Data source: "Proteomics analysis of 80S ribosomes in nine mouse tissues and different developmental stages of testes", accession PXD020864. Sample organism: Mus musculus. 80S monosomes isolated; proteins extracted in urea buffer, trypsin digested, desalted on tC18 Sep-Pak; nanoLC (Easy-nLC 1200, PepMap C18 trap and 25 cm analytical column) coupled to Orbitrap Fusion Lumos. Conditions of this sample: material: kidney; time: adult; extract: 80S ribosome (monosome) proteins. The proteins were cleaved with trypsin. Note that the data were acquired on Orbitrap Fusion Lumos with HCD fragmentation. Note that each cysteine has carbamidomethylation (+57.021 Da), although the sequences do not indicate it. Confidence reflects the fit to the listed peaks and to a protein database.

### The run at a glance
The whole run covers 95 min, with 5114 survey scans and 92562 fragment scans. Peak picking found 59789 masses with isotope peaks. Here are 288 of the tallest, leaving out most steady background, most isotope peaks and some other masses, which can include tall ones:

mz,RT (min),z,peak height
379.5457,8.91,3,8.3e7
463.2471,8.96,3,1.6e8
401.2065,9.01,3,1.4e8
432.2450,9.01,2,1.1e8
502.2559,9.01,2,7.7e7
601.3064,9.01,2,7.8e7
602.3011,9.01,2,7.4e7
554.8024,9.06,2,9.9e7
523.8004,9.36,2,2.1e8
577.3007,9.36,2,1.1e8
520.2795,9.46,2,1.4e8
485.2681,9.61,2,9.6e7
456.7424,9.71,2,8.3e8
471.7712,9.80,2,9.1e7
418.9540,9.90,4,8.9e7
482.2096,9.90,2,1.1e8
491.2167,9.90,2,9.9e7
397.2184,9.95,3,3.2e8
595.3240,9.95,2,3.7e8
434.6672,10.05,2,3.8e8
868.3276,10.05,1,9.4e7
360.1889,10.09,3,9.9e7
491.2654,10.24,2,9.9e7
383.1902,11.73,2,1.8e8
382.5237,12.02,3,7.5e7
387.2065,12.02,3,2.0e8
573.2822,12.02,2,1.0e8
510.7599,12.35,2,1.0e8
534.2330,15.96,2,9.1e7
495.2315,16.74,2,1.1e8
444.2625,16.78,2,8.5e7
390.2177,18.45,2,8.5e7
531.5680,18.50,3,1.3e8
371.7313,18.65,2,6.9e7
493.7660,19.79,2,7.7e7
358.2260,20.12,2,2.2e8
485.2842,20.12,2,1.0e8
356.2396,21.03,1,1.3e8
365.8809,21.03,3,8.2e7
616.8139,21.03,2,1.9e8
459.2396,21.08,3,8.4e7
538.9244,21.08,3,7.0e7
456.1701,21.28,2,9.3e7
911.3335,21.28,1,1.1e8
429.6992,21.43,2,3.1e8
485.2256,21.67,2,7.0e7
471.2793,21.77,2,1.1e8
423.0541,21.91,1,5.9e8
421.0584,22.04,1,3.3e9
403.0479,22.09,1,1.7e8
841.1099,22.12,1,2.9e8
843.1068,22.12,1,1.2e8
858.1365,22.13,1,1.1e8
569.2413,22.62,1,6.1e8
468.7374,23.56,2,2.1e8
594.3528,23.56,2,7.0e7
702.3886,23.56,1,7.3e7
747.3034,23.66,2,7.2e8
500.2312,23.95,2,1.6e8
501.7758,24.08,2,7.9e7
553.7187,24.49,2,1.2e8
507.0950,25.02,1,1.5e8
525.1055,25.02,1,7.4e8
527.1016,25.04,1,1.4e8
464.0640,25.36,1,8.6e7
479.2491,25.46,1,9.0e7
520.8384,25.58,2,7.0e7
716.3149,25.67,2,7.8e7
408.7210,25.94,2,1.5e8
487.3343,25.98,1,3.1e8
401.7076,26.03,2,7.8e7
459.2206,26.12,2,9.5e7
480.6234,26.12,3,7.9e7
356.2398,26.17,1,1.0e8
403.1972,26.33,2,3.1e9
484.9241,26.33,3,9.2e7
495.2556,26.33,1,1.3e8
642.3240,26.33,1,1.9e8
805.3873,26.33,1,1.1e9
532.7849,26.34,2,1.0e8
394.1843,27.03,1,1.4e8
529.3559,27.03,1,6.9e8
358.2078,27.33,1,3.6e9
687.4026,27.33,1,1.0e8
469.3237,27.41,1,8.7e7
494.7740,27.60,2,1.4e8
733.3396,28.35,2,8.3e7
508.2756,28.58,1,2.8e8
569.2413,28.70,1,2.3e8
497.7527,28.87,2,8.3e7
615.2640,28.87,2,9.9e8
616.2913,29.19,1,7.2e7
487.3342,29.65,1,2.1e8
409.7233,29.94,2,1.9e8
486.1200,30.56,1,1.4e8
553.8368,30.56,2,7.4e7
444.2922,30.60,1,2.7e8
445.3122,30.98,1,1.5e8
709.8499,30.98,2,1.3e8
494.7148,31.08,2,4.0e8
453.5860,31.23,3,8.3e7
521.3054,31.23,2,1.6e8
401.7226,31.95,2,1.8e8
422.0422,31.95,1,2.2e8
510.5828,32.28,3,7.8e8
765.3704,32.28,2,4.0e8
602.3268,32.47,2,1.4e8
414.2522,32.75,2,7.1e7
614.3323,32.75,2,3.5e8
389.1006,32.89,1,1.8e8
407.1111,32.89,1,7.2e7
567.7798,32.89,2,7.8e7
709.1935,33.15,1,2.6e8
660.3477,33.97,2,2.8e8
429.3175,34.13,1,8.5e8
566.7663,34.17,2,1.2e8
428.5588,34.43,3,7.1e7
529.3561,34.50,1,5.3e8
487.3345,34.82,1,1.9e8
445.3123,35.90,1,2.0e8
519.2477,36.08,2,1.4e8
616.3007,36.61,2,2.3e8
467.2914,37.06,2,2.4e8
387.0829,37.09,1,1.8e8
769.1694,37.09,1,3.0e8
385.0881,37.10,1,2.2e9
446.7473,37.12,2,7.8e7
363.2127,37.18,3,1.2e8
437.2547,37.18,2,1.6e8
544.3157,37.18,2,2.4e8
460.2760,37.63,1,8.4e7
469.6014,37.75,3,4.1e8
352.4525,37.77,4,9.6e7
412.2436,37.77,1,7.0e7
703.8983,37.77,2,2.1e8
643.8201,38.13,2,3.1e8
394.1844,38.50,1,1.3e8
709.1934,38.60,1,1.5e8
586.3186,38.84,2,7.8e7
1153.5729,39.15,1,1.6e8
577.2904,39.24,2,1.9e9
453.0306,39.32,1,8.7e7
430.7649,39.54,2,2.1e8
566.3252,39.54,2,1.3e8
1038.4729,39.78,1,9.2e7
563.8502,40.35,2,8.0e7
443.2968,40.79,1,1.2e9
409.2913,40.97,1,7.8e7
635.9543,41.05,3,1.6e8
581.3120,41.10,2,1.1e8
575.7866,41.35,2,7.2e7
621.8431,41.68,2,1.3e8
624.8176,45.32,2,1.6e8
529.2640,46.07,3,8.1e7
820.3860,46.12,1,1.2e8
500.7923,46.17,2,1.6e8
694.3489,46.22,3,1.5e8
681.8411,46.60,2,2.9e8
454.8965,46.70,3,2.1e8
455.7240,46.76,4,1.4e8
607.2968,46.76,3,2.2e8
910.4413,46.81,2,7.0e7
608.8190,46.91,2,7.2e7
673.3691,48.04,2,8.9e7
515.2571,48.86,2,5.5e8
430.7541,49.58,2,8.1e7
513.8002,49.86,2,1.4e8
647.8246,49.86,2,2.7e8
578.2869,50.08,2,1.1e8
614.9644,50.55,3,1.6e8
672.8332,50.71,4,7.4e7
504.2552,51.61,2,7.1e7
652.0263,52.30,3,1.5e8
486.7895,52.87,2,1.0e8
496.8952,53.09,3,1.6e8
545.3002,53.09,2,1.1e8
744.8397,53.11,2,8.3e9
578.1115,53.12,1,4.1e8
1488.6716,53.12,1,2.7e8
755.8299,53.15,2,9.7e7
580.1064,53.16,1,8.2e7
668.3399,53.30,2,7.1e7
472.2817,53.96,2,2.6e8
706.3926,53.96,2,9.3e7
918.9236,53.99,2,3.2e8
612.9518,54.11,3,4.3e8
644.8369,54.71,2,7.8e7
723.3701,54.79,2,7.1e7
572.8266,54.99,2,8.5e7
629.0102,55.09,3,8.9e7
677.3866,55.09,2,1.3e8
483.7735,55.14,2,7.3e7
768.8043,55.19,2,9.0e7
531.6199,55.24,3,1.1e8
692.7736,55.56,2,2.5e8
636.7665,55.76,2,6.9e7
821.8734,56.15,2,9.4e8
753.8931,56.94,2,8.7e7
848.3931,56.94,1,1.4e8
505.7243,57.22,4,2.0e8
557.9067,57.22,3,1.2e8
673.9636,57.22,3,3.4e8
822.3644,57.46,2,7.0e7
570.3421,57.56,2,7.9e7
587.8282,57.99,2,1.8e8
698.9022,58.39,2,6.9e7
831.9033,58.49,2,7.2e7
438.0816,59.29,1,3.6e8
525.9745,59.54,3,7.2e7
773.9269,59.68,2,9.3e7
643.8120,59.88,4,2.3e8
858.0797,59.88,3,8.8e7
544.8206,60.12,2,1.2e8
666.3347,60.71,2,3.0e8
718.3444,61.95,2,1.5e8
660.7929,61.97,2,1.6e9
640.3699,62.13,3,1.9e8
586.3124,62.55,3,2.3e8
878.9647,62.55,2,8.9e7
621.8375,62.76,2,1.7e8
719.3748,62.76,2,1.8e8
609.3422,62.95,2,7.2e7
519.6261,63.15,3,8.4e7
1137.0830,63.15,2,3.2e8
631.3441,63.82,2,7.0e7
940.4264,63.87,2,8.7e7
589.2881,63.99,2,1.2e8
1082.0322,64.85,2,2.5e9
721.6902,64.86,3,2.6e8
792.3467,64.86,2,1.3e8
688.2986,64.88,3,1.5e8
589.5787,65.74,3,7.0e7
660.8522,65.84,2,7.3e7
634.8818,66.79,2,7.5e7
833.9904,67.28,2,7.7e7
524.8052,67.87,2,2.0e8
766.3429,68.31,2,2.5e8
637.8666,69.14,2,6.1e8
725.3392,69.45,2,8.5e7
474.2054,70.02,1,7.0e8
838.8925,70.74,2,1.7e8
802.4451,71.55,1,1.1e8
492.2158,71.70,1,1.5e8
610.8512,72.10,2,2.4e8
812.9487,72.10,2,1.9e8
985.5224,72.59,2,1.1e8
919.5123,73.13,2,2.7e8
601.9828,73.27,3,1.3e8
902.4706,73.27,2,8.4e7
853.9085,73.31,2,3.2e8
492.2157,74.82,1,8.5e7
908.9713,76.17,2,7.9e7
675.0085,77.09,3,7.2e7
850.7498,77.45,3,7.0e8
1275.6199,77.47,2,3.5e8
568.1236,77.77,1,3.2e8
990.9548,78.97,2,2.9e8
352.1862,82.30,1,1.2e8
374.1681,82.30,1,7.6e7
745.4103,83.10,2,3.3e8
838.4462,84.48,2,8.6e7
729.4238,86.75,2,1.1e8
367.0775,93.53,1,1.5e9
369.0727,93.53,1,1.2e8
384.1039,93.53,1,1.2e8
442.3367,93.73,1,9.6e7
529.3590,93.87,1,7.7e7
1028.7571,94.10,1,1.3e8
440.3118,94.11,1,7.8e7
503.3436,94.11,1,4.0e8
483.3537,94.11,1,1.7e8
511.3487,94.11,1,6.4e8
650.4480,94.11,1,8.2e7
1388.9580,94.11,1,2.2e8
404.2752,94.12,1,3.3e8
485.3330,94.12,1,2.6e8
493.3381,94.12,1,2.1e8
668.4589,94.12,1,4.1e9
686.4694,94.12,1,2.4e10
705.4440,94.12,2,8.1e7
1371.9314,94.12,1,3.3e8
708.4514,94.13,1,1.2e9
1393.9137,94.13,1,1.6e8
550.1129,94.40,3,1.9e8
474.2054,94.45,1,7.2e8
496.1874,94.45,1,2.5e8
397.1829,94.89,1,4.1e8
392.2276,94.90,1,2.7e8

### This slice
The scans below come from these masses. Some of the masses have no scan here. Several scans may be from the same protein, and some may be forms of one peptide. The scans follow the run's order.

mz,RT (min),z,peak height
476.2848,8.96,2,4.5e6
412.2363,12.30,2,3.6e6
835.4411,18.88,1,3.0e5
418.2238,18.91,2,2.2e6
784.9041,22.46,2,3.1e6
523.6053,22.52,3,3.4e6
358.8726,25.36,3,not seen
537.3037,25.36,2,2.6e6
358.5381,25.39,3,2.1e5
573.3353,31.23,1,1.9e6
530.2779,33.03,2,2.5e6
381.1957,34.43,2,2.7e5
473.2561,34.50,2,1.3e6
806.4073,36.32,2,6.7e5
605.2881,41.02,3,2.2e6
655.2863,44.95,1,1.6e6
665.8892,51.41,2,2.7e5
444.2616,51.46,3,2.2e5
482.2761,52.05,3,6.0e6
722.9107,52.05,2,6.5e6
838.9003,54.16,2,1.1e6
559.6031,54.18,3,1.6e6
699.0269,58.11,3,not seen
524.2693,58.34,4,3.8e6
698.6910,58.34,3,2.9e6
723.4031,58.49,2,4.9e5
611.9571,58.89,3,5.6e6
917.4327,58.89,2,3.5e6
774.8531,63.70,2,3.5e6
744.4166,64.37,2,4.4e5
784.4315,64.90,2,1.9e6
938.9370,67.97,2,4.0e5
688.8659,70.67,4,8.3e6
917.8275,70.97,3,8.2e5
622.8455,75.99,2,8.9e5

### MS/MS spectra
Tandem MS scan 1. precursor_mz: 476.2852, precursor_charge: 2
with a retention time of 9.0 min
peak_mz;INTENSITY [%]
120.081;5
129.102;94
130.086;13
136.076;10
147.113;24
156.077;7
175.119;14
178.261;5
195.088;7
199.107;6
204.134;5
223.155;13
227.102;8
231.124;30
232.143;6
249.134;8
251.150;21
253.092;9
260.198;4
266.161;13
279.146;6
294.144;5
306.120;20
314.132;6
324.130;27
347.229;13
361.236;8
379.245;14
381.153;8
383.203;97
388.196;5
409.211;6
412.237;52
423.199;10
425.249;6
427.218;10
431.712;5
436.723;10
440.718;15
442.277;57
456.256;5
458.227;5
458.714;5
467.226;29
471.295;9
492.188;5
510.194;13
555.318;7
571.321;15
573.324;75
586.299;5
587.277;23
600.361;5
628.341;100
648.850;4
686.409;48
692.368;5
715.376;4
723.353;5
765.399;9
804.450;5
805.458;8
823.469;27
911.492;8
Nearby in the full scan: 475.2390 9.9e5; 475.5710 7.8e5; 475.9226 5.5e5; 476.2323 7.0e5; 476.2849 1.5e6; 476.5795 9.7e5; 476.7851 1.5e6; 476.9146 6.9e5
Peak assignments: {"147.113": "y1", "260.198": "y2", "347.229": "y3", "573.324": "y5", "686.409": "y6", "823.469": "y7", "412.237": "y7++", "266.161": "b2", "379.245": "b3", "692.368": "b6", "805.458": "b7", "129.102": "y1-H2O", "130.086": "y1-NH3", "555.318": "y5-H2O", "249.134": "b2-NH3", "361.236": "b3-H2O", "314.132": "internal-PES", "427.218": "internal-LPES"}
Top candidate: KHLPESLK (confidence 0.99)

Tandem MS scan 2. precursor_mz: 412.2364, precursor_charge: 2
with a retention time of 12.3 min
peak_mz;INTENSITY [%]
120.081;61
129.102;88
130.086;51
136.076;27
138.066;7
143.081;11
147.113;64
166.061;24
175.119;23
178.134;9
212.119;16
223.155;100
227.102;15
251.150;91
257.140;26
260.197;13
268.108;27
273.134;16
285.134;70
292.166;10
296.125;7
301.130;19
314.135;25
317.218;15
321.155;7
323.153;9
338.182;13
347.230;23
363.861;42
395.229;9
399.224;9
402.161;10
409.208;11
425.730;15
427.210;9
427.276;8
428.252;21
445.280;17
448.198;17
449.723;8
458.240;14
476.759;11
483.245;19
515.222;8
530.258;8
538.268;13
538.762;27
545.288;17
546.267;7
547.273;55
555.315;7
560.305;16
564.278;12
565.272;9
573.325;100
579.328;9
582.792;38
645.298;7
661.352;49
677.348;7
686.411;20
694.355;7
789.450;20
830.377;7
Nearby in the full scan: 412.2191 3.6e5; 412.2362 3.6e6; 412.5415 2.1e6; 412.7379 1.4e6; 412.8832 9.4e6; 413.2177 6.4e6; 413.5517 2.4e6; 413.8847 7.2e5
Compared with scan 1, this peptide measures about 128.10 Da lighter. Shared peaks include scan 1's y1, y2, y3, y5 and y6. Moved by the same mass: scan 1's b3 to 251.150 (b2 here), b6 to 564.278 (b5 here).
Peak assignments: {"147.113": "y1", "260.197": "y2", "347.230": "y3", "573.325": "y5", "686.411": "y6", "251.150": "b2", "564.278": "b5", "129.102": "y1-H2O", "130.086": "y1-NH3", "555.315": "y5-H2O", "546.267": "b5-H2O", "223.155": "a2", "296.125": "internal-PES-H2O", "314.135": "internal-PES"}
Top candidate: HLPESLK (confidence 0.99)
Another precursor seems to contribute: FHYKTDQGIK (3+, m/z 412.88): b2 285.134, y3 317.218, y4 445.280, b3 448.198, y5 560.305, y6 661.352, y7 789.450

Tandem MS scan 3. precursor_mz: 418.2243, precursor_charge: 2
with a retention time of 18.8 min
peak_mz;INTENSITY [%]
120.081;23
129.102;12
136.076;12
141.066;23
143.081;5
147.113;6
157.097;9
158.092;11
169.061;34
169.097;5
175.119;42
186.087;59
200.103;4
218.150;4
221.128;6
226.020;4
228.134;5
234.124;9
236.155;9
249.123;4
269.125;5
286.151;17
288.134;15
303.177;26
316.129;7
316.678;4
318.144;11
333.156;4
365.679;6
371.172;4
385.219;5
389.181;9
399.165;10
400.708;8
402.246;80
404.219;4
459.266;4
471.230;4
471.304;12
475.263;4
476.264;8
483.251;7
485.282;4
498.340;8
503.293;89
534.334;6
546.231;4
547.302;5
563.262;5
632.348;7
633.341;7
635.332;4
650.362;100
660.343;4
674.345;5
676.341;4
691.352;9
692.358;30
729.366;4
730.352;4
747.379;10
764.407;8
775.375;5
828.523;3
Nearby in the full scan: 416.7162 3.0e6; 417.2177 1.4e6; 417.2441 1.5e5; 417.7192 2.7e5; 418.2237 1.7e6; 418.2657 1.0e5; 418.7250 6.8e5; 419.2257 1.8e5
Peak assignments: {"175.119": "y1", "303.177": "y2", "402.246": "y3", "503.293": "y4", "650.362": "y5", "764.407": "y6", "186.087": "b2", "333.156": "b3", "286.151": "y2-NH3", "385.219": "y3-NH3", "485.282": "y4-H2O", "632.348": "y5-H2O", "633.341": "y5-NH3", "316.678": "y5-H2O++", "747.379": "y6-NH3", "169.061": "b2-NH3", "316.129": "b3-NH3", "158.092": "a2", "221.128": "internal-FT-CO", "228.134": "internal-VQ", "249.123": "internal-FT", "120.081": "imm. F"}
Top candidate: ANFTVQR (confidence 0.99)

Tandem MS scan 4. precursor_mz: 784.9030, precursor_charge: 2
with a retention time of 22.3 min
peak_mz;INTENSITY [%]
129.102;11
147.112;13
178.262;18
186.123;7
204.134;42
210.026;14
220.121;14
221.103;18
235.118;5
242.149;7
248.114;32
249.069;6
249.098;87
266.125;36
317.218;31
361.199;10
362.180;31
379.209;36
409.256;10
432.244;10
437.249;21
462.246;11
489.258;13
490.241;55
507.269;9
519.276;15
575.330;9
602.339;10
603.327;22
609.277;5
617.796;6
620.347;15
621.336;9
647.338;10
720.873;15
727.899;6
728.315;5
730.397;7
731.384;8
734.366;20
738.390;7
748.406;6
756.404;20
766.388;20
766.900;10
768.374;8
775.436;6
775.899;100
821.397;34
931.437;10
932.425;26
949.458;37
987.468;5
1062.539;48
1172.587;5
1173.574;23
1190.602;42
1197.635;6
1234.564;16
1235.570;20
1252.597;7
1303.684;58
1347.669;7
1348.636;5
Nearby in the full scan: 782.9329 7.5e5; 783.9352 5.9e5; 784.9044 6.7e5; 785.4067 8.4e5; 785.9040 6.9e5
Peak assignments: {"147.112": "y1", "204.134": "y2", "317.218": "y3", "432.244": "y4", "519.276": "y5", "647.338": "y6", "734.366": "y7", "821.397": "y8", "949.458": "y9", "1062.539": "y10", "1190.602": "y11", "1303.684": "y12", "720.873": "y13++", "266.125": "b2", "379.209": "b3", "507.269": "b4", "620.347": "b5", "748.406": "b6", "1252.597": "b11", "129.102": "y1-H2O", "186.123": "y2-H2O", "931.437": "y9-H2O", "932.425": "y9-NH3", "1172.587": "y11-H2O", "1173.574": "y11-NH3", "248.114": "b2-H2O", "249.098": "b2-NH3", "361.199": "b3-H2O", "362.180": "b3-NH3", "489.258": "b4-H2O", "490.241": "b4-NH3", "602.339": "b5-H2O", "603.327": "b5-NH3", "730.397": "b6-H2O", "731.384": "b6-NH3", "1234.564": "b11-H2O", "1235.570": "b11-NH3", "617.796": "b11-H2O++", "1347.669": "b12-H2O", "1348.636": "b12-NH3", "775.899": "parent-H2O++", "242.149": "internal-LQ"}
Top candidate: QHLQIQSSQSDLGK (confidence 0.99)

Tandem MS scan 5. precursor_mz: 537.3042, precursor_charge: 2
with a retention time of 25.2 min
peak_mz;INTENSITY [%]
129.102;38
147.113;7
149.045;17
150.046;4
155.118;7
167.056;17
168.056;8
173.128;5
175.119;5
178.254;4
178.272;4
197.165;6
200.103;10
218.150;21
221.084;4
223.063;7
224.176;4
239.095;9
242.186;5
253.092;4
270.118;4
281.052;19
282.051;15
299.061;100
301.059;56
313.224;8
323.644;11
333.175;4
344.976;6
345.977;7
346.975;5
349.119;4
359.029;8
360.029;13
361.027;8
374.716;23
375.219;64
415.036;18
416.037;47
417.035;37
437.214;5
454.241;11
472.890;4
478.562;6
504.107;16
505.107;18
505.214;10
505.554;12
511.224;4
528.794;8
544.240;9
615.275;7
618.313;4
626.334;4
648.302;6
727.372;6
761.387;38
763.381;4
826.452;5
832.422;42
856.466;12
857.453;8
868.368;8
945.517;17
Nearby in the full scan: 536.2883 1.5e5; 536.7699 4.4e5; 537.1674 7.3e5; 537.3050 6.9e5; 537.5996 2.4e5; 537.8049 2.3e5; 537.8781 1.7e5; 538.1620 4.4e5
Peak assignments: {"147.113": "y1", "218.150": "y2", "333.175": "y3", "761.387": "y7", "832.422": "y8", "945.517": "y9", "242.186": "b2", "313.224": "b3", "856.466": "b8", "129.102": "y1-H2O", "224.176": "b2-H2O", "528.794": "parent-NH3++"}
Top candidate: KLAPSLMDAK (confidence 0.99)

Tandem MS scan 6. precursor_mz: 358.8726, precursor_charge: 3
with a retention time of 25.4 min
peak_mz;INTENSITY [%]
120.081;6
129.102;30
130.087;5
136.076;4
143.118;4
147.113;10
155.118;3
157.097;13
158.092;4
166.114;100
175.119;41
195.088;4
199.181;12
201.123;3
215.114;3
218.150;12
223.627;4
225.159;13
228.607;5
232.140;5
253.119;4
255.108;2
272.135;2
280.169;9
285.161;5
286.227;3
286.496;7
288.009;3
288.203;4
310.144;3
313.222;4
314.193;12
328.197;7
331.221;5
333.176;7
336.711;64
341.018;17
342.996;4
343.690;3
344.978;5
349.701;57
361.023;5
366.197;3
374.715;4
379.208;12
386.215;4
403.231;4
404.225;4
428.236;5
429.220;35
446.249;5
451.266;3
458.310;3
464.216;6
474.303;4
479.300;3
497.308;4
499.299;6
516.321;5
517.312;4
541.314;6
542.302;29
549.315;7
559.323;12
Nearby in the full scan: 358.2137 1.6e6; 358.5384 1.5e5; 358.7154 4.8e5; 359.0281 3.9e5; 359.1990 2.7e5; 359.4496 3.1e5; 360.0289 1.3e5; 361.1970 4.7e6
Peak assignments: {"147.113": "y1", "218.150": "y2", "333.176": "y3", "464.216": "y4", "313.222": "b3", "497.308": "b5", "129.102": "y1-H2O", "130.087": "y1-NH3", "201.123": "y2-NH3", "225.159": "b2-NH3", "479.300": "b5-H2O"}
Top candidate: KLAPSLMDAK isolated at M+1 (confidence 0.90)

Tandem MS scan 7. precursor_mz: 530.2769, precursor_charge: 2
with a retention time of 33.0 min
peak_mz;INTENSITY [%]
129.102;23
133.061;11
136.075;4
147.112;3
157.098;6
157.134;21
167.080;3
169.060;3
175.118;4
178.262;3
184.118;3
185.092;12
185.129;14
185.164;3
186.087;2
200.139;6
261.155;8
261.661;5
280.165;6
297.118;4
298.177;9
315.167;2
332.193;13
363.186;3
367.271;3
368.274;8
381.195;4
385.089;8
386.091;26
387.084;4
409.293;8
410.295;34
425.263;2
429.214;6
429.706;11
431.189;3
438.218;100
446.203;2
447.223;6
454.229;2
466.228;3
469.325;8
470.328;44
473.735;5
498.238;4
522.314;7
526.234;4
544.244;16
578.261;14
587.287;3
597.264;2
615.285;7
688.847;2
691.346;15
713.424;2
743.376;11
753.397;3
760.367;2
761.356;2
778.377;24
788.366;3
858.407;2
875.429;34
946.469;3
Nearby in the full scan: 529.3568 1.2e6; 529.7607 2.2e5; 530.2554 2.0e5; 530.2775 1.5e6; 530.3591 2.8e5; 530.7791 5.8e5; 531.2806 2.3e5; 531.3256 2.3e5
Peak assignments: {"133.061": "y1", "261.155": "y2", "332.193": "y3", "447.223": "y4", "578.261": "y5", "691.346": "y6", "778.377": "y7", "875.429": "y8", "438.218": "y8++", "946.469": "y9", "473.735": "y9++", "185.129": "b2", "315.167": "y3-NH3", "429.214": "y4-H2O", "760.367": "y7-H2O", "761.356": "y7-NH3", "858.407": "y8-NH3", "429.706": "y8-NH3++", "157.134": "a2", "157.098": "internal-PS-CO", "167.080": "internal-PS-H2O", "185.092": "internal-PS", "200.139": "internal-AK", "280.165": "internal-PSL-H2O", "298.177": "internal-PSL", "544.244": "internal-PSLMD", "615.285": "internal-PSLMDA"}
Top candidate: LAPSLMDAKN (confidence 0.99)

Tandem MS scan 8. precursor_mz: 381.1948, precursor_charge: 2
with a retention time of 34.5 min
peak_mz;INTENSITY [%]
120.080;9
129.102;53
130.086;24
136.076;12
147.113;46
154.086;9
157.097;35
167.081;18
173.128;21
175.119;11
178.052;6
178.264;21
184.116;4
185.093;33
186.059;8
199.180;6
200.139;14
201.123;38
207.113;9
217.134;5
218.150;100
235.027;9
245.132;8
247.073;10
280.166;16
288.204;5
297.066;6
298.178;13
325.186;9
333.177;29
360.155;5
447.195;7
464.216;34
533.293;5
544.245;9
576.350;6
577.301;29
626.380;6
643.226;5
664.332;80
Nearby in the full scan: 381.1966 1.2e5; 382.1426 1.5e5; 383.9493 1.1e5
Compared with scan 5, the neutral mass is about 312.22 Da lighter. Shared peaks include scan 5's y1, y2 and y3. Shifted by that mass: scan 5's b8 to 544.245 (b5 here).
Peak assignments: {"147.113": "y1", "218.150": "y2", "333.177": "y3", "464.216": "y4", "577.301": "y5", "664.332": "y6", "185.093": "b2", "298.178": "b3", "544.245": "b5", "129.102": "y1-H2O", "130.086": "y1-NH3", "200.139": "y2-H2O", "201.123": "y2-NH3", "447.195": "y4-NH3", "167.081": "b2-H2O", "280.166": "b3-H2O", "157.097": "a2", "245.132": "internal-LM", "247.073": "internal-MD"}
Top candidate: PSLMDAK (confidence 0.99)

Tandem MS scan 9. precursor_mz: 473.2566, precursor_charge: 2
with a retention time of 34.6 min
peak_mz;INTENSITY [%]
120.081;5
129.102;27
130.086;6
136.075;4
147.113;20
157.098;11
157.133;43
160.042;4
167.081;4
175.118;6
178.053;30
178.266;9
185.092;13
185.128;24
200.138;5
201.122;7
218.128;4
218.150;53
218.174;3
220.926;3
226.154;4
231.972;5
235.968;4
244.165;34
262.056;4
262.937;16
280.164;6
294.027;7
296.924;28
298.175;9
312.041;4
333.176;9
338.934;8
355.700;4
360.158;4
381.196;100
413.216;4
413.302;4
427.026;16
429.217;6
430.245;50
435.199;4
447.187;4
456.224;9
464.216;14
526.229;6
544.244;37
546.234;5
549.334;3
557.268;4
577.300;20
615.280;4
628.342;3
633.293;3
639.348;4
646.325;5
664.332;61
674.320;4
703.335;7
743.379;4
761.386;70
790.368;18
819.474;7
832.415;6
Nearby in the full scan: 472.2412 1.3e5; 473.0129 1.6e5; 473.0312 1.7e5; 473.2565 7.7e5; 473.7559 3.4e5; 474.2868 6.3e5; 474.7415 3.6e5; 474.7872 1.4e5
Compared with scan 7, this peptide measures about 114.04 Da lighter. Shared peaks include that scan's b2. Shifted by that mass: that scan's y2 to 147.113 (y1 here), y3 to 218.150 (y2 here), y4 to 333.176 (y3 here), y5 to 464.216 (y4 here), y6 to 577.300 (y5 here).
Peak assignments: {"147.113": "y1", "218.150": "y2", "333.176": "y3", "464.216": "y4", "577.300": "y5", "664.332": "y6", "761.386": "y7", "381.196": "y7++", "832.415": "y8", "185.128": "b2", "129.102": "y1-H2O", "130.086": "y1-NH3", "200.138": "y2-H2O", "201.122": "y2-NH3", "447.187": "y4-NH3", "646.325": "y6-H2O", "743.379": "y7-H2O", "157.133": "a2", "157.098": "internal-PS-CO", "167.081": "internal-PS-H2O", "185.092": "internal-PS", "280.164": "internal-PSL-H2O", "298.175": "internal-PSL", "360.158": "internal-LMD", "429.217": "internal-PSLM", "544.244": "internal-PSLMD", "615.280": "internal-PSLMDA"}
Top candidate: LAPSLMDAK (confidence 0.99)

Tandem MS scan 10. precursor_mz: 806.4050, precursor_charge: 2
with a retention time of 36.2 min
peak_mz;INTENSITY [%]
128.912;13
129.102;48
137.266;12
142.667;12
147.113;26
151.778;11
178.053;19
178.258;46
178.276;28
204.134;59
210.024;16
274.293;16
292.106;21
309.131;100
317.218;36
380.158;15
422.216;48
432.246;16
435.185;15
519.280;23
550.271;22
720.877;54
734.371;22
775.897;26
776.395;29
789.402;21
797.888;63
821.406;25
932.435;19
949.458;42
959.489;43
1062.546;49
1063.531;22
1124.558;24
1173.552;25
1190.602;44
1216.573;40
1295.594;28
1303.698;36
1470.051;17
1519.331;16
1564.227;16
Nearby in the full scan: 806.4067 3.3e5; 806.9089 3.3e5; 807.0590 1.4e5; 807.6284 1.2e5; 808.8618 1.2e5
Compared with scan 4, this peptide measures about 43.00 Da heavier. Shared peaks include that scan's y5, y7, y8, y9, y10, y11, y12 and y13++. Shifted by that mass: scan 4's b2 to 309.131, b3 to 422.216, b4 to 550.271, b11 to 1295.594.
Peak assignments: {"147.113": "y1", "204.134": "y2", "317.218": "y3", "432.246": "y4", "519.280": "y5", "734.371": "y7", "821.406": "y8", "949.458": "y9", "1062.546": "y10", "1190.602": "y11", "1303.698": "y12", "720.877": "y13++", "309.131": "b2", "422.216": "b3", "550.271": "b4", "1295.594": "b11", "129.102": "y1-H2O", "932.435": "y9-NH3", "292.106": "b2-NH3", "797.888": "parent-NH3++"}
Top candidate: [Carbamyl]-QHLQIQSSQSDLGK (confidence 0.85)

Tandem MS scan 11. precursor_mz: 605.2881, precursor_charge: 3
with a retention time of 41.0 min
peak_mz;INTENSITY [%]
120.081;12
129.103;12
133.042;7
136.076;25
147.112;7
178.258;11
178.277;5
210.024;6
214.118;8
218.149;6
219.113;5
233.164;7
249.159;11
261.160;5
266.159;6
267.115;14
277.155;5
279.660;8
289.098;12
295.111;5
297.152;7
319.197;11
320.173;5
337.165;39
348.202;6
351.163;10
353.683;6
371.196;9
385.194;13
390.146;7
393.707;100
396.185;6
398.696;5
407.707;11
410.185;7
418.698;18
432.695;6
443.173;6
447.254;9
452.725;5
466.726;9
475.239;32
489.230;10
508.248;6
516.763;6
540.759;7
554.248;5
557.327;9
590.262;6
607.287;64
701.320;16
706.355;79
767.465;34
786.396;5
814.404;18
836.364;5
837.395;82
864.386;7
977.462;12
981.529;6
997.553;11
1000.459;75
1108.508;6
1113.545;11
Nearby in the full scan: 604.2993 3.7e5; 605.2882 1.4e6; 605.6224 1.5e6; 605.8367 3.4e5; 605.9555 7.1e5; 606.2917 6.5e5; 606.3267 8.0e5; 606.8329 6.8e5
Peak assignments: {"147.112": "y1", "218.149": "y2", "319.197": "y3", "447.254": "y4", "607.287": "y5", "706.355": "y6", "353.683": "y6++", "837.395": "y7", "1000.459": "y8", "1113.545": "y9", "266.159": "b2", "554.248": "b4", "701.320": "b5", "351.163": "b5++", "814.404": "b6", "407.707": "b6++", "977.462": "b7", "489.230": "b7++", "1108.508": "b8", "129.103": "y1-H2O", "590.262": "y5-NH3", "398.696": "b6-H2O++", "233.164": "internal-FL-CO", "249.159": "internal-LY-CO", "261.160": "internal-FL", "267.115": "internal-YM-CO", "277.155": "internal-LY", "289.098": "internal-QC", "295.111": "internal-YM", "390.146": "internal-CQT", "120.081": "imm. F", "133.042": "imm. C(cam)", "136.076": "imm. Y"}
Top candidate: HKQCFLYMVCQTAK (confidence 0.99)

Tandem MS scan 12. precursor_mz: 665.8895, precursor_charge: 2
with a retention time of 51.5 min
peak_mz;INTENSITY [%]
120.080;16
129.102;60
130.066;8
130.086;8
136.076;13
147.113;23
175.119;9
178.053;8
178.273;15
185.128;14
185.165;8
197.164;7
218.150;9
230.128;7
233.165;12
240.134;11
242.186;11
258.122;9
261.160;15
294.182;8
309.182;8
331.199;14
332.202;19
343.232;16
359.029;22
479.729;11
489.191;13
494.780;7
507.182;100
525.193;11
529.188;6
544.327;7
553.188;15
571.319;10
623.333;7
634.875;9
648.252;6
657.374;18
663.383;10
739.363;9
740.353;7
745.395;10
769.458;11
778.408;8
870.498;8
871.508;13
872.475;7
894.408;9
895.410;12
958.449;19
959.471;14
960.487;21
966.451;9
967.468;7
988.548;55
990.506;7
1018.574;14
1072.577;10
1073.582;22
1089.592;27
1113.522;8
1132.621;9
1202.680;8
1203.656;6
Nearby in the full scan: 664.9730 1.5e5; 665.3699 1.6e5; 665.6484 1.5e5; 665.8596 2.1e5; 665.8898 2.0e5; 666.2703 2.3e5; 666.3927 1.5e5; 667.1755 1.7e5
Peak assignments: {"147.113": "y1", "294.182": "y2", "663.383": "y5", "778.408": "y6", "988.548": "y8", "494.780": "y8++", "1089.592": "y9", "1202.680": "y10", "242.186": "b2", "343.232": "b3", "129.102": "y1-H2O", "130.086": "y1-NH3", "1072.577": "y9-NH3", "657.374": "parent-NH3++", "120.080": "imm. F"}
Top candidate: KLTPLDQQLFK (confidence 0.99)

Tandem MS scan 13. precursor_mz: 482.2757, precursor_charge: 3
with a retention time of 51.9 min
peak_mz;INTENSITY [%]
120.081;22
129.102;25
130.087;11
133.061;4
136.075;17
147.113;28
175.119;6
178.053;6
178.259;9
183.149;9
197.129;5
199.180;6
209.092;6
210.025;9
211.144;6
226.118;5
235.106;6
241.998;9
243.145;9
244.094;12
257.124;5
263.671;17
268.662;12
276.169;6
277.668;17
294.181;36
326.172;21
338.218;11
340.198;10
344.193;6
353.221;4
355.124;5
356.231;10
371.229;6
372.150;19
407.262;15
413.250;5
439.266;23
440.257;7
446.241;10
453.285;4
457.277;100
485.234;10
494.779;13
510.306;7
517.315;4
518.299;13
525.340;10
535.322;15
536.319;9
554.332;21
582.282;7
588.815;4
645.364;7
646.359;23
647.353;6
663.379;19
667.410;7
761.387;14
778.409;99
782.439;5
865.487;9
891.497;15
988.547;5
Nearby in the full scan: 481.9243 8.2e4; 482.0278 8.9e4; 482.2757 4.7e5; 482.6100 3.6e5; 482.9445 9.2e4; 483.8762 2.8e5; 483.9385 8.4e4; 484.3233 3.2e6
Against scan 12, this peptide measures about 114.04 Da heavier. The peaks in common include scan 12's y1, y2, y5, y6, y8 and y8++. Shifted by that mass: that scan's b2 to 356.231 (b3 here), b3 to 457.277 (b4 here).
Peak assignments: {"147.113": "y1", "294.181": "y2", "407.262": "y3", "535.322": "y4", "663.379": "y5", "778.409": "y6", "891.497": "y7", "988.547": "y8", "494.779": "y8++", "243.145": "b2", "356.231": "b3", "457.277": "b4", "554.332": "b5", "277.668": "b5++", "667.410": "b6", "782.439": "b7", "129.102": "y1-H2O", "130.087": "y1-NH3", "276.169": "y2-H2O", "517.315": "y4-H2O", "518.299": "y4-NH3", "646.359": "y5-NH3", "761.387": "y6-NH3", "226.118": "b2-NH3", "338.218": "b3-H2O", "439.266": "b4-H2O", "440.257": "b4-NH3", "536.319": "b5-H2O", "268.662": "b5-H2O++", "183.149": "internal-PL-CO", "211.144": "internal-PL", "244.094": "internal-DQ", "257.124": "internal-QQ", "326.172": "internal-PLD", "372.150": "internal-DQQ", "485.234": "internal-LDQQ", "120.081": "imm. F"}
Top candidate: NKLTPLDQQLFK (confidence 0.99)

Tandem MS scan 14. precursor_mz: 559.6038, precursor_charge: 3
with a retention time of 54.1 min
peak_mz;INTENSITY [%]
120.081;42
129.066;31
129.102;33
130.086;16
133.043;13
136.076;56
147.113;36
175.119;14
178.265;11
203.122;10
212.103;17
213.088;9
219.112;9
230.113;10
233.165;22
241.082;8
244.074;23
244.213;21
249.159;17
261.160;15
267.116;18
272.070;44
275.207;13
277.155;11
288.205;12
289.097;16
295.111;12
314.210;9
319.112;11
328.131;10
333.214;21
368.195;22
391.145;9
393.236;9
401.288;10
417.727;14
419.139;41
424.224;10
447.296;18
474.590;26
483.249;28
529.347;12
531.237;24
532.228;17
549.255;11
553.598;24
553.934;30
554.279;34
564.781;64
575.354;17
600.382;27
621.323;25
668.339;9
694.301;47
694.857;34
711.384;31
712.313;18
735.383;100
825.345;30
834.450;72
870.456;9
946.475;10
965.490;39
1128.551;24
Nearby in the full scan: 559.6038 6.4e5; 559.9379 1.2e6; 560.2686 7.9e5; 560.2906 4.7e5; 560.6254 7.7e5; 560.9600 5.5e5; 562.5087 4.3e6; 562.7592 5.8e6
Peak assignments: {"147.113": "y1", "275.207": "y2", "447.296": "y4", "575.354": "y5", "735.383": "y6", "368.195": "y6++", "834.450": "y7", "417.727": "y7++", "965.490": "y8", "483.249": "y8++", "1128.551": "y9", "564.781": "y9++", "621.323": "y10++", "694.857": "y11++", "289.097": "b2", "549.255": "b4", "712.313": "b5", "129.102": "y1-H2O", "130.086": "y1-NH3", "272.070": "b2-NH3", "419.139": "b3-NH3", "531.237": "b4-H2O", "532.228": "b4-NH3", "694.301": "b5-H2O", "825.345": "b6-H2O", "553.598": "parent-H2O+++", "212.103": "internal-QT-H2O", "230.113": "internal-QT", "233.165": "internal-FL-CO", "249.159": "internal-LY-CO", "261.160": "internal-FL", "267.116": "internal-YM-CO", "277.155": "internal-LY", "295.111": "internal-YM", "391.145": "internal-MVC", "424.224": "internal-FLY", "120.081": "imm. F", "133.043": "imm. C(cam)", "136.076": "imm. Y", "553.934": "parent-H2O+++ isotope"}
Top candidate: QCFLYMVCQTAKK (confidence 0.99)

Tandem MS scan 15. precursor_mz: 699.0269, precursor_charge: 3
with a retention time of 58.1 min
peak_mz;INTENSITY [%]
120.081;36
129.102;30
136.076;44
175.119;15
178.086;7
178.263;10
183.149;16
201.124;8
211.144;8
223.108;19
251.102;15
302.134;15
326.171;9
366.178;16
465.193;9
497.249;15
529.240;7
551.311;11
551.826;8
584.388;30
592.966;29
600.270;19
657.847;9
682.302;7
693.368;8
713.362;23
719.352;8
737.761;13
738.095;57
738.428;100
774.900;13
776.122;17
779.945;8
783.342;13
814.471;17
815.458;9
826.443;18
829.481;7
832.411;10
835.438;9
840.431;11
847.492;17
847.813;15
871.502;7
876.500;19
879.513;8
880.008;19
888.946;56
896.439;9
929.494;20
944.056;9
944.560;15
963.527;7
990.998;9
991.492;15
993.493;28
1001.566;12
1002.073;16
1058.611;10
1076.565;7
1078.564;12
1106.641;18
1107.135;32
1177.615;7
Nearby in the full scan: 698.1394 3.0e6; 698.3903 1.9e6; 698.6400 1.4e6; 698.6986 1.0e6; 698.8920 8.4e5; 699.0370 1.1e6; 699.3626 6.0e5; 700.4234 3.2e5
Peak assignments: {"175.119": "y1", "835.438": "y7", "963.527": "y8", "1078.564": "y9", "1177.615": "y10", "657.847": "y11++", "693.368": "y12++", "774.900": "y13++", "840.431": "y14++", "888.946": "y15++", "592.966": "y15+++", "990.998": "y17++", "896.439": "b16++", "120.081": "imm. F", "136.076": "imm. Y", "991.492": "y17++ isotope"}
Top candidate: LGFPMYAHVDKANFTVQR isolated at M+1 (confidence 0.99)

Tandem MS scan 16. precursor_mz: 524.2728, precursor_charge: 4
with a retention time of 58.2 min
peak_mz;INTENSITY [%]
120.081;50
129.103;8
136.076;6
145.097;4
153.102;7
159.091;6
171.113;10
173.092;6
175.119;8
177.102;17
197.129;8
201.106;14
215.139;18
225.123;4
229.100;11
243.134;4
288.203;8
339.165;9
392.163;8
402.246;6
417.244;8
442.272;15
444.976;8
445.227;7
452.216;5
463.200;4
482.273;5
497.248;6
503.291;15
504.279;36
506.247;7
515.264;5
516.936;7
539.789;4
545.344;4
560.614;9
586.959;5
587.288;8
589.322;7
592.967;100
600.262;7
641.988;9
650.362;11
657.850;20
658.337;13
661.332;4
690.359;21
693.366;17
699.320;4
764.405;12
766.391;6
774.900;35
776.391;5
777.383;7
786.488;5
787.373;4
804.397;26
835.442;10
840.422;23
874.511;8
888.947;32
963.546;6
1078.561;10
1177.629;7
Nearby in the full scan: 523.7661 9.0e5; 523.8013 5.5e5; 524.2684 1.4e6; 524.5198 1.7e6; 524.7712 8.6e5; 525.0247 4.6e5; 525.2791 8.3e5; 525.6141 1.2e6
Against scan 3, the neutral mass is about 1258.63 Da heavier. The peaks in common include that scan's y1, y3, y4, y5 and y6.
Peak assignments: {"175.119": "y1", "402.246": "y3", "503.291": "y4", "650.362": "y5", "764.405": "y6", "835.442": "y7", "963.546": "y8", "482.273": "y8++", "1078.561": "y9", "539.789": "y9++", "1177.629": "y10", "589.322": "y10++", "657.850": "y11++", "693.366": "y12++", "774.900": "y13++", "516.936": "y13+++", "840.422": "y14++", "560.614": "y14+++", "888.947": "y15++", "592.967": "y15+++", "444.976": "y15++++", "641.988": "y16+++", "171.113": "b2", "766.391": "y13-NH3++", "153.102": "b2-H2O", "201.106": "internal-PM-CO", "229.100": "internal-PM", "392.163": "internal-PMY", "463.200": "internal-PMYA", "600.262": "internal-PMYAH", "120.081": "imm. F", "136.076": "imm. Y", "445.227": "y15++++ isotope"}
Top candidate: LGFPMYAHVDKANFTVQR (confidence 0.90)

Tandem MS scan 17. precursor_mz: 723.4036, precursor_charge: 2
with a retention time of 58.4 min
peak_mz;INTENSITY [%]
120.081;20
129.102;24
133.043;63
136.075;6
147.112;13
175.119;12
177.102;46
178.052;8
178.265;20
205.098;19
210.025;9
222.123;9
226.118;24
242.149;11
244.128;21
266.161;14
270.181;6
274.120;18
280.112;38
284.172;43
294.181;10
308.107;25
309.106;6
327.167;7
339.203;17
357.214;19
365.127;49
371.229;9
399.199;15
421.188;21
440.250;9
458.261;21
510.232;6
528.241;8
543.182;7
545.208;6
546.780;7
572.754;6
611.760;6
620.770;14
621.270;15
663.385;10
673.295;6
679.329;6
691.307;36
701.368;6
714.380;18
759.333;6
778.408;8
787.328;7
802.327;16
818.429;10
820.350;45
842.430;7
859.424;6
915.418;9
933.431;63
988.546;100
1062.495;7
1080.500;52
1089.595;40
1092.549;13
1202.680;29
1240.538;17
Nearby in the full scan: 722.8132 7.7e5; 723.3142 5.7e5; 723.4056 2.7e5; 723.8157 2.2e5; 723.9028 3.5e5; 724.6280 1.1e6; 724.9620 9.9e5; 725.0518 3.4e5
Compared with scan 13, this peptide measures about 0.99 Da heavier. The peaks in common include scan 13's y1, y2, y5, y6 and y8. Moved by the same mass: scan 13's b2 to 244.128, b3 to 357.214, b4 to 458.261.
Peak assignments: {"147.112": "y1", "294.181": "y2", "663.385": "y5", "778.408": "y6", "988.546": "y8", "1089.595": "y9", "1202.680": "y10", "244.128": "b2", "357.214": "b3", "458.261": "b4", "129.102": "y1-H2O", "226.118": "b2-H2O", "339.203": "b3-H2O", "440.250": "b4-H2O", "120.081": "imm. F"}
Top candidate: N[Deamidated]KLTPLDQQLFK (confidence 0.95)

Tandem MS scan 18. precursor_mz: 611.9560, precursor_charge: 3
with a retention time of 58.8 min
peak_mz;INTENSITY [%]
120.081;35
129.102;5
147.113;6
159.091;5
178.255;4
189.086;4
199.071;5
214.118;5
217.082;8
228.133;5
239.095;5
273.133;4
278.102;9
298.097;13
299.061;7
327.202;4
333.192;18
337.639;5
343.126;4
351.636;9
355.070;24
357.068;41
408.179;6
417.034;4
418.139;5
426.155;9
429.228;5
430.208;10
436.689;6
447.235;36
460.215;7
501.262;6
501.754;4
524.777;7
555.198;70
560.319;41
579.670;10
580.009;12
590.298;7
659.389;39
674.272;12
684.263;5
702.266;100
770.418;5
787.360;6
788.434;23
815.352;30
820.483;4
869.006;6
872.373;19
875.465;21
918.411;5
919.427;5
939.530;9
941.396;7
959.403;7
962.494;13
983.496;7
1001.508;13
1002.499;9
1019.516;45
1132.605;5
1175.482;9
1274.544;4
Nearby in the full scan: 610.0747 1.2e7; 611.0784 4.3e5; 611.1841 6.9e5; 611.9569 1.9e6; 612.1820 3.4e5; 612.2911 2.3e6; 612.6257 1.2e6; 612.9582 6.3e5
Peak assignments: {"147.113": "y1", "333.192": "y2", "447.235": "y3", "560.319": "y4", "659.389": "y5", "788.434": "y6", "875.465": "y7", "962.494": "y8", "1019.516": "y9", "1132.605": "y10", "298.097": "b2", "426.155": "b3", "555.198": "b4", "278.102": "b4++", "702.266": "b5", "351.636": "b5++", "815.352": "b6", "408.179": "b6++", "872.373": "b7", "436.689": "b7++", "959.403": "b8", "1175.482": "b10", "1274.544": "b11", "129.102": "y1-H2O", "430.208": "y3-NH3", "770.418": "y6-H2O", "429.228": "y7-H2O++", "1001.508": "y9-H2O", "501.262": "y9-H2O++", "684.263": "b5-H2O", "343.126": "b5-NH3++", "941.396": "b8-H2O", "674.272": "a5", "787.360": "a6", "189.086": "internal-SE-CO", "199.071": "internal-SE-H2O", "217.082": "internal-SE", "228.133": "internal-IN", "327.202": "internal-VIN", "418.139": "internal-CQE", "120.081": "imm. F", "159.091": "imm. W"}
Top candidate: HCQEFLGSSEVINWK (confidence 0.99)

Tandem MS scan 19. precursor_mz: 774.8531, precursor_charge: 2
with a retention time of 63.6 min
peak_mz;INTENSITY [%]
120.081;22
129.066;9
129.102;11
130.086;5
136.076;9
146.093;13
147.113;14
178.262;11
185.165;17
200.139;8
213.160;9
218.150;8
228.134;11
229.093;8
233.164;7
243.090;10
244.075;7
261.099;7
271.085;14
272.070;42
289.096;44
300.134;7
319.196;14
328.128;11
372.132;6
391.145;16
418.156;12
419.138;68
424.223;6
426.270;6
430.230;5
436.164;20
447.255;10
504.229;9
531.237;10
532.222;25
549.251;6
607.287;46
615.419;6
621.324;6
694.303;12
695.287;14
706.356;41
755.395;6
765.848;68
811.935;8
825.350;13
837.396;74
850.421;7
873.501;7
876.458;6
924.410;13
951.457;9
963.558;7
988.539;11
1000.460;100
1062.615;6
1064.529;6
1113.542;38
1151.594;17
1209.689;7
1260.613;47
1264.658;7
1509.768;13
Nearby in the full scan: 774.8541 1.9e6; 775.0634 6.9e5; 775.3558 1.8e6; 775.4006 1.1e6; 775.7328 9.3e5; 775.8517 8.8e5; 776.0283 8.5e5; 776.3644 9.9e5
Compared with scan 14, the neutral mass is about 128.10 Da lighter. Shared peaks include that scan's b2, b4 and y1. Moved by the same mass: that scan's y4 to 319.196 (y3 here), y5 to 447.255 (y4 here), y6 to 607.287 (y5 here), y7 to 706.356 (y6 here), y8 to 837.396 (y7 here).
Peak assignments: {"147.113": "y1", "218.150": "y2", "319.196": "y3", "447.255": "y4", "607.287": "y5", "706.356": "y6", "837.396": "y7", "1000.460": "y8", "1113.542": "y9", "1260.613": "y10", "289.096": "b2", "436.164": "b3", "549.251": "b4", "129.102": "y1-H2O", "130.086": "y1-NH3", "200.139": "y2-H2O", "430.230": "y4-NH3", "271.085": "b2-H2O", "272.070": "b2-NH3", "418.156": "b3-H2O", "419.138": "b3-NH3", "531.237": "b4-H2O", "532.222": "b4-NH3", "694.303": "b5-H2O", "695.287": "b5-NH3", "825.350": "b6-H2O", "924.410": "b7-H2O", "261.099": "a2", "765.848": "parent-H2O++", "391.145": "internal-MVC", "424.223": "internal-FLY", "120.081": "imm. F", "136.076": "imm. Y"}
Top candidate: QCFLYMVCQTAK (confidence 0.99)
Another precursor seems to contribute: NILFVITKPDVYK (2+, m/z 775.45): b2 228.134, y5 621.324, y8 963.558, y9 1062.615, y10 1209.689

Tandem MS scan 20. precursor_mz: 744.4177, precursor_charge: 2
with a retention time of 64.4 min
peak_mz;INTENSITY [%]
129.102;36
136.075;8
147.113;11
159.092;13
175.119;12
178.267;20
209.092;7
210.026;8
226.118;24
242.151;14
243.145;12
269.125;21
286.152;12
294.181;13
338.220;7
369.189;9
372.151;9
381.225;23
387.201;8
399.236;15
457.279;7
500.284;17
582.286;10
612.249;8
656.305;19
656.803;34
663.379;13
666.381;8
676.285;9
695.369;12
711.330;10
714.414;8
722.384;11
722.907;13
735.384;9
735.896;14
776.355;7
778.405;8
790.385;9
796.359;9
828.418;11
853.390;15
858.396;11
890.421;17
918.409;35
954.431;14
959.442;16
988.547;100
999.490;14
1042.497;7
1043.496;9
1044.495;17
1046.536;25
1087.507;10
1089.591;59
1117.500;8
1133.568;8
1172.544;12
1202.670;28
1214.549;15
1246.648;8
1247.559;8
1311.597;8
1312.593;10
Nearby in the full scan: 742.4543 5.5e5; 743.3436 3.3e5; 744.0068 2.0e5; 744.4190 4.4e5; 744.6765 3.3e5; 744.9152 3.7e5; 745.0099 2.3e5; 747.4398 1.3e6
Against scan 13, this peptide measures about 43.02 Da heavier. Recurring here: scan 13's y1, y2, y5, y6 and y8. Moved by the same mass: scan 13's b2 to 286.152, b3 to 399.236, b4 to 500.284.
Peak assignments: {"147.113": "y1", "294.181": "y2", "663.379": "y5", "778.405": "y6", "988.547": "y8", "1089.591": "y9", "1202.670": "y10", "286.152": "b2", "399.236": "b3", "500.284": "b4", "129.102": "y1-H2O", "269.125": "b2-NH3", "381.225": "b3-H2O", "735.896": "parent-NH3++", "372.151": "internal-DQQ", "582.286": "internal-PLDQQ", "695.369": "internal-PLDQQL"}
Top candidate: [Carbamyl]-NKLTPLDQQLFK (confidence 0.70); or NK[Carbamyl]LTPLDQQLFK (confidence 0.20)
Localization is not certain.

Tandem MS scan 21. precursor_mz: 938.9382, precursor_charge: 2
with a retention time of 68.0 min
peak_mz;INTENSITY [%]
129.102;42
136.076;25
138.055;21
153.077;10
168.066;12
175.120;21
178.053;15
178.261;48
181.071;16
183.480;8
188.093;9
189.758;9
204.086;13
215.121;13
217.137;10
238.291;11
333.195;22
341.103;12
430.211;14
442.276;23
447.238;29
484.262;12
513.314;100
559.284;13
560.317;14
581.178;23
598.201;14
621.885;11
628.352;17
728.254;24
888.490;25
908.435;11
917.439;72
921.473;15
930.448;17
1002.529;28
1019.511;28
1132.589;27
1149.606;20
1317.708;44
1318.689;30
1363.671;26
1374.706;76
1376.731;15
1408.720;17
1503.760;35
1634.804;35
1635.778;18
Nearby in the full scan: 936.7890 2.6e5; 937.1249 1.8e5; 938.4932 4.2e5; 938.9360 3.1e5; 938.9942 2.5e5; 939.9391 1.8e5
Compared with scan 18, this peptide measures about 43.02 Da heavier. Recurring here: that scan's y2, y3, y4, y9 and y10. Moved by the same mass: scan 18's b2 to 341.103, b4 to 598.201.
Peak assignments: {"333.195": "y2", "447.238": "y3", "560.317": "y4", "1019.511": "y9", "1132.589": "y10", "1408.720": "y12", "181.071": "b1", "341.103": "b2", "598.201": "b4", "129.102": "y1-H2O", "430.211": "y3-NH3", "581.178": "b4-NH3", "728.254": "b5-NH3", "153.077": "a1"}
Top candidate: [Carbamyl]-HCQEFLGSSEVINWK (confidence 0.90)

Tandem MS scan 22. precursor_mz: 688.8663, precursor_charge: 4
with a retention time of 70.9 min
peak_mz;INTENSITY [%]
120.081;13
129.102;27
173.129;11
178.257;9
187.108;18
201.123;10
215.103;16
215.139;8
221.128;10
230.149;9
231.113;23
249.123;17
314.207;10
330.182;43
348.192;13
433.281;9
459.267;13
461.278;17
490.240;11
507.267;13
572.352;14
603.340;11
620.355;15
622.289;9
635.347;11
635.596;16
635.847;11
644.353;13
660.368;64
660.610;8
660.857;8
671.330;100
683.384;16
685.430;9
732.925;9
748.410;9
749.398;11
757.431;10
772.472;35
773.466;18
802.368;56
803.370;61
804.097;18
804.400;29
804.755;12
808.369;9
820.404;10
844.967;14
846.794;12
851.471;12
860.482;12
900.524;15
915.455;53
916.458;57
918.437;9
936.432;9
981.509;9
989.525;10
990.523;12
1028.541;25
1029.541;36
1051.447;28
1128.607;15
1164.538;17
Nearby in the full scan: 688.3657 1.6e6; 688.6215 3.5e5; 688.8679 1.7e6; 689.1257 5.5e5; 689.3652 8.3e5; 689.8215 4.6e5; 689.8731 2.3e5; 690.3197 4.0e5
Relative to scan 4, this peptide measures about 1183.64 Da heavier. Shared peaks include that scan's b4, b5 and b6.
Peak assignments: {"603.340": "y6", "660.368": "y7", "860.482": "y9", "989.525": "y10", "851.471": "y17++", "749.398": "y22+++", "507.267": "b4", "620.355": "b5", "748.410": "b6", "129.102": "y1-H2O", "187.108": "y2-NH3", "490.240": "b4-NH3", "981.509": "b18-H2O++", "990.523": "y10 isotope"}
Top candidate: QHLQIQSSQ[Deamidated]SDLGKVIESLGATNLGK (confidence 0.50); or QHLQIQ[Deamidated]SSQSDLGKVIESLGATNLGK (confidence 0.25); or QHLQIQSSQSDLGKVIESLGATNLGK isolated at M+1 (confidence 0.10)
Either deamidation, or the instrument picked a heavier isotope.

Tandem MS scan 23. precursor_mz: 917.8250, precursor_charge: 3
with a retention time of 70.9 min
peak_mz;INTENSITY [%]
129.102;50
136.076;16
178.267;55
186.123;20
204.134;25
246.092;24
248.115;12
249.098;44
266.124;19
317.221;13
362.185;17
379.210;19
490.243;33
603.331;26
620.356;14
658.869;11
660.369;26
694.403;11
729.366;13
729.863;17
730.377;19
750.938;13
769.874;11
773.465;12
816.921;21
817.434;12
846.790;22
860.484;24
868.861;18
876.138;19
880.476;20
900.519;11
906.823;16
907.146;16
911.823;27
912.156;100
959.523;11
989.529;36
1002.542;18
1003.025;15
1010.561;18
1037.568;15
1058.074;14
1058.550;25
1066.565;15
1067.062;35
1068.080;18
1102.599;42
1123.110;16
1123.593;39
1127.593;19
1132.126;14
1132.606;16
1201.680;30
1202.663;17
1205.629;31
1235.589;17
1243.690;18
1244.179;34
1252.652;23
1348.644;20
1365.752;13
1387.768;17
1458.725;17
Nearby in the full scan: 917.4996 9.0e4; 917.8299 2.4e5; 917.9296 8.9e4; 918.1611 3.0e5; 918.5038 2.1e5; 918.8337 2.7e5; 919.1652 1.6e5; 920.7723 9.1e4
Relative to scan 4, the neutral mass is about 1182.66 Da heavier. The peaks in common include scan 4's b2, b3, b5, y2 and y3.
Peak assignments: {"204.134": "y2", "317.221": "y3", "660.369": "y7", "773.465": "y8", "860.484": "y9", "989.529": "y10", "1102.599": "y11", "1201.680": "y12", "1002.542": "y20++", "1066.565": "y21++", "1123.110": "y22++", "1243.690": "y24++", "266.124": "b2", "379.210": "b3", "620.356": "b5", "129.102": "y1-H2O", "186.123": "y2-H2O", "248.115": "b2-H2O", "249.098": "b2-NH3", "362.185": "b3-NH3", "490.243": "b4-NH3", "603.331": "b5-NH3", "817.434": "b7-H2O", "1235.589": "b11-NH3", "1348.644": "b12-NH3", "816.921": "b15-NH3++", "1037.568": "b19-H2O++", "911.823": "parent-H2O+++", "912.156": "parent-NH3+++", "1067.062": "y21++ isotope"}
Top candidate: QHLQIQSSQSDLGKVIESLGATNLGK (confidence 0.99)

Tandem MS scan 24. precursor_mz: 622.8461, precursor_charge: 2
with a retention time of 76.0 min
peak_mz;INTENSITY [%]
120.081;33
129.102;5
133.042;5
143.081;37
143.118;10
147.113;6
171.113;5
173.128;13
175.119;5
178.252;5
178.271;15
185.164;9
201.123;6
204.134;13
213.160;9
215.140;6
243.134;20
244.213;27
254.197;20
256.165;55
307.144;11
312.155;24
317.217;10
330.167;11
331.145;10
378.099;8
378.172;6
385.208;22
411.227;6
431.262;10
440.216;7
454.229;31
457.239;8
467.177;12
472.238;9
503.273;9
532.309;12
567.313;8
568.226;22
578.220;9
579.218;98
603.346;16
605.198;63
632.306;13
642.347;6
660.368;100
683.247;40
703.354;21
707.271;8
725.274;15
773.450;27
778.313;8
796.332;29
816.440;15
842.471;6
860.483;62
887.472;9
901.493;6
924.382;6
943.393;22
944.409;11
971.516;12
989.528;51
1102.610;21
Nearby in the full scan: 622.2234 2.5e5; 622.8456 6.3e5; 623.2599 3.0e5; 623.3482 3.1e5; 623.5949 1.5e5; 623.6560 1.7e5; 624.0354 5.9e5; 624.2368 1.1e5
Against scan 23, the neutral mass is about 1506.78 Da lighter. Shared peaks include scan 23's y2, y3, y7, y8, y9, y10 and y11.
Peak assignments: {"147.113": "y1", "204.134": "y2", "317.217": "y3", "431.262": "y4", "532.309": "y5", "603.346": "y6", "660.368": "y7", "773.450": "y8", "860.483": "y9", "989.528": "y10", "1102.610": "y11", "143.081": "b1", "256.165": "b2", "385.208": "b3", "472.238": "b4", "642.347": "b6", "129.102": "y1-H2O", "842.471": "y9-H2O", "971.516": "y10-H2O", "454.229": "b4-H2O", "567.313": "b5-H2O", "143.118": "internal-LG-CO", "171.113": "internal-LG", "173.128": "internal-SL-CO", "201.123": "internal-SL", "215.140": "internal-IE-CO", "243.134": "internal-IE", "312.155": "internal-IES-H2O", "330.167": "internal-IES"}
Top candidate: [Carbamyl]-VIESLGATNLGK (confidence 0.90)

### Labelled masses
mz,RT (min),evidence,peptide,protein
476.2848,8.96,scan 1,KHLPESLK,Keg1
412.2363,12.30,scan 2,HLPESLK,Keg1
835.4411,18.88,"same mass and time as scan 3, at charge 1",ANFTVQR,Keg1
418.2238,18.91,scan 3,ANFTVQR,Keg1
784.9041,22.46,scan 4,QHLQIQSSQSDLGK,Keg1
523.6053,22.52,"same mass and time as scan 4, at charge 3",QHLQIQSSQSDLGK,Keg1
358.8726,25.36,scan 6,KLAPSLMDAK isolated at M+1,Keg1
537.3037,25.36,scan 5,KLAPSLMDAK,Keg1
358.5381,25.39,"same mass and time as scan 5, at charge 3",KLAPSLMDAK,Keg1
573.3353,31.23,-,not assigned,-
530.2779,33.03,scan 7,LAPSLMDAKN,Keg1
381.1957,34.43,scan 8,PSLMDAK,Keg1
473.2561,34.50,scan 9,LAPSLMDAK,Keg1
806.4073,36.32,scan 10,[Carbamyl]-QHLQIQSSQSDLGK,Keg1
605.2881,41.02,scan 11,HKQCFLYMVCQTAK,Keg1
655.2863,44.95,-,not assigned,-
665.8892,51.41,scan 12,KLTPLDQQLFK,Keg1
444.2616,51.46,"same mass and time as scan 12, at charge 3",KLTPLDQQLFK,Keg1
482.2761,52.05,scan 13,NKLTPLDQQLFK,Keg1
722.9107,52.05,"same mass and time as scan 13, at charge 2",NKLTPLDQQLFK,Keg1
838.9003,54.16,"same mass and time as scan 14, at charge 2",QCFLYMVCQTAKK,Keg1
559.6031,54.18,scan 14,QCFLYMVCQTAKK,Keg1
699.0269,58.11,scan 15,LGFPMYAHVDKANFTVQR isolated at M+1,Keg1
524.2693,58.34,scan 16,LGFPMYAHVDKANFTVQR,Keg1
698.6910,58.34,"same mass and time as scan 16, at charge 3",LGFPMYAHVDKANFTVQR,Keg1
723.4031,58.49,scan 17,N[Deamidated]KLTPLDQQLFK,Keg1
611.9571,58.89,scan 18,HCQEFLGSSEVINWK,Keg1
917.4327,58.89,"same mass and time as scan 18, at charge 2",HCQEFLGSSEVINWK,Keg1
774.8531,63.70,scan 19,QCFLYMVCQTAK,Keg1
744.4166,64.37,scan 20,[Carbamyl]-NKLTPLDQQLFK (site uncertain),Keg1
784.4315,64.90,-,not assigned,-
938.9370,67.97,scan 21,[Carbamyl]-HCQEFLGSSEVINWK,Keg1
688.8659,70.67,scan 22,QHLQIQSSQ[Deamidated]SDLGKVIESLGATNLGK (uncertain),Keg1
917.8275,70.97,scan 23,QHLQIQSSQSDLGKVIESLGATNLGK,Keg1
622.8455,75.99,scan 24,[Carbamyl]-VIESLGATNLGK,Keg1

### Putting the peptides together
- Scans 1, 2, 3, 4, 5, 6, 7, 8, 9, 10, 11, 12, 13, 14, 15, 16, 17, 18, 19, 20, 21, 22, 23 and 24: 17 peptides of Glycine N-acyltransferase-like protein Keg1 (Keg1, Q9DCY0). These scans cover residues 19-26, 84-124, 127-151, 157-168 and 256-273 of its 295 residues.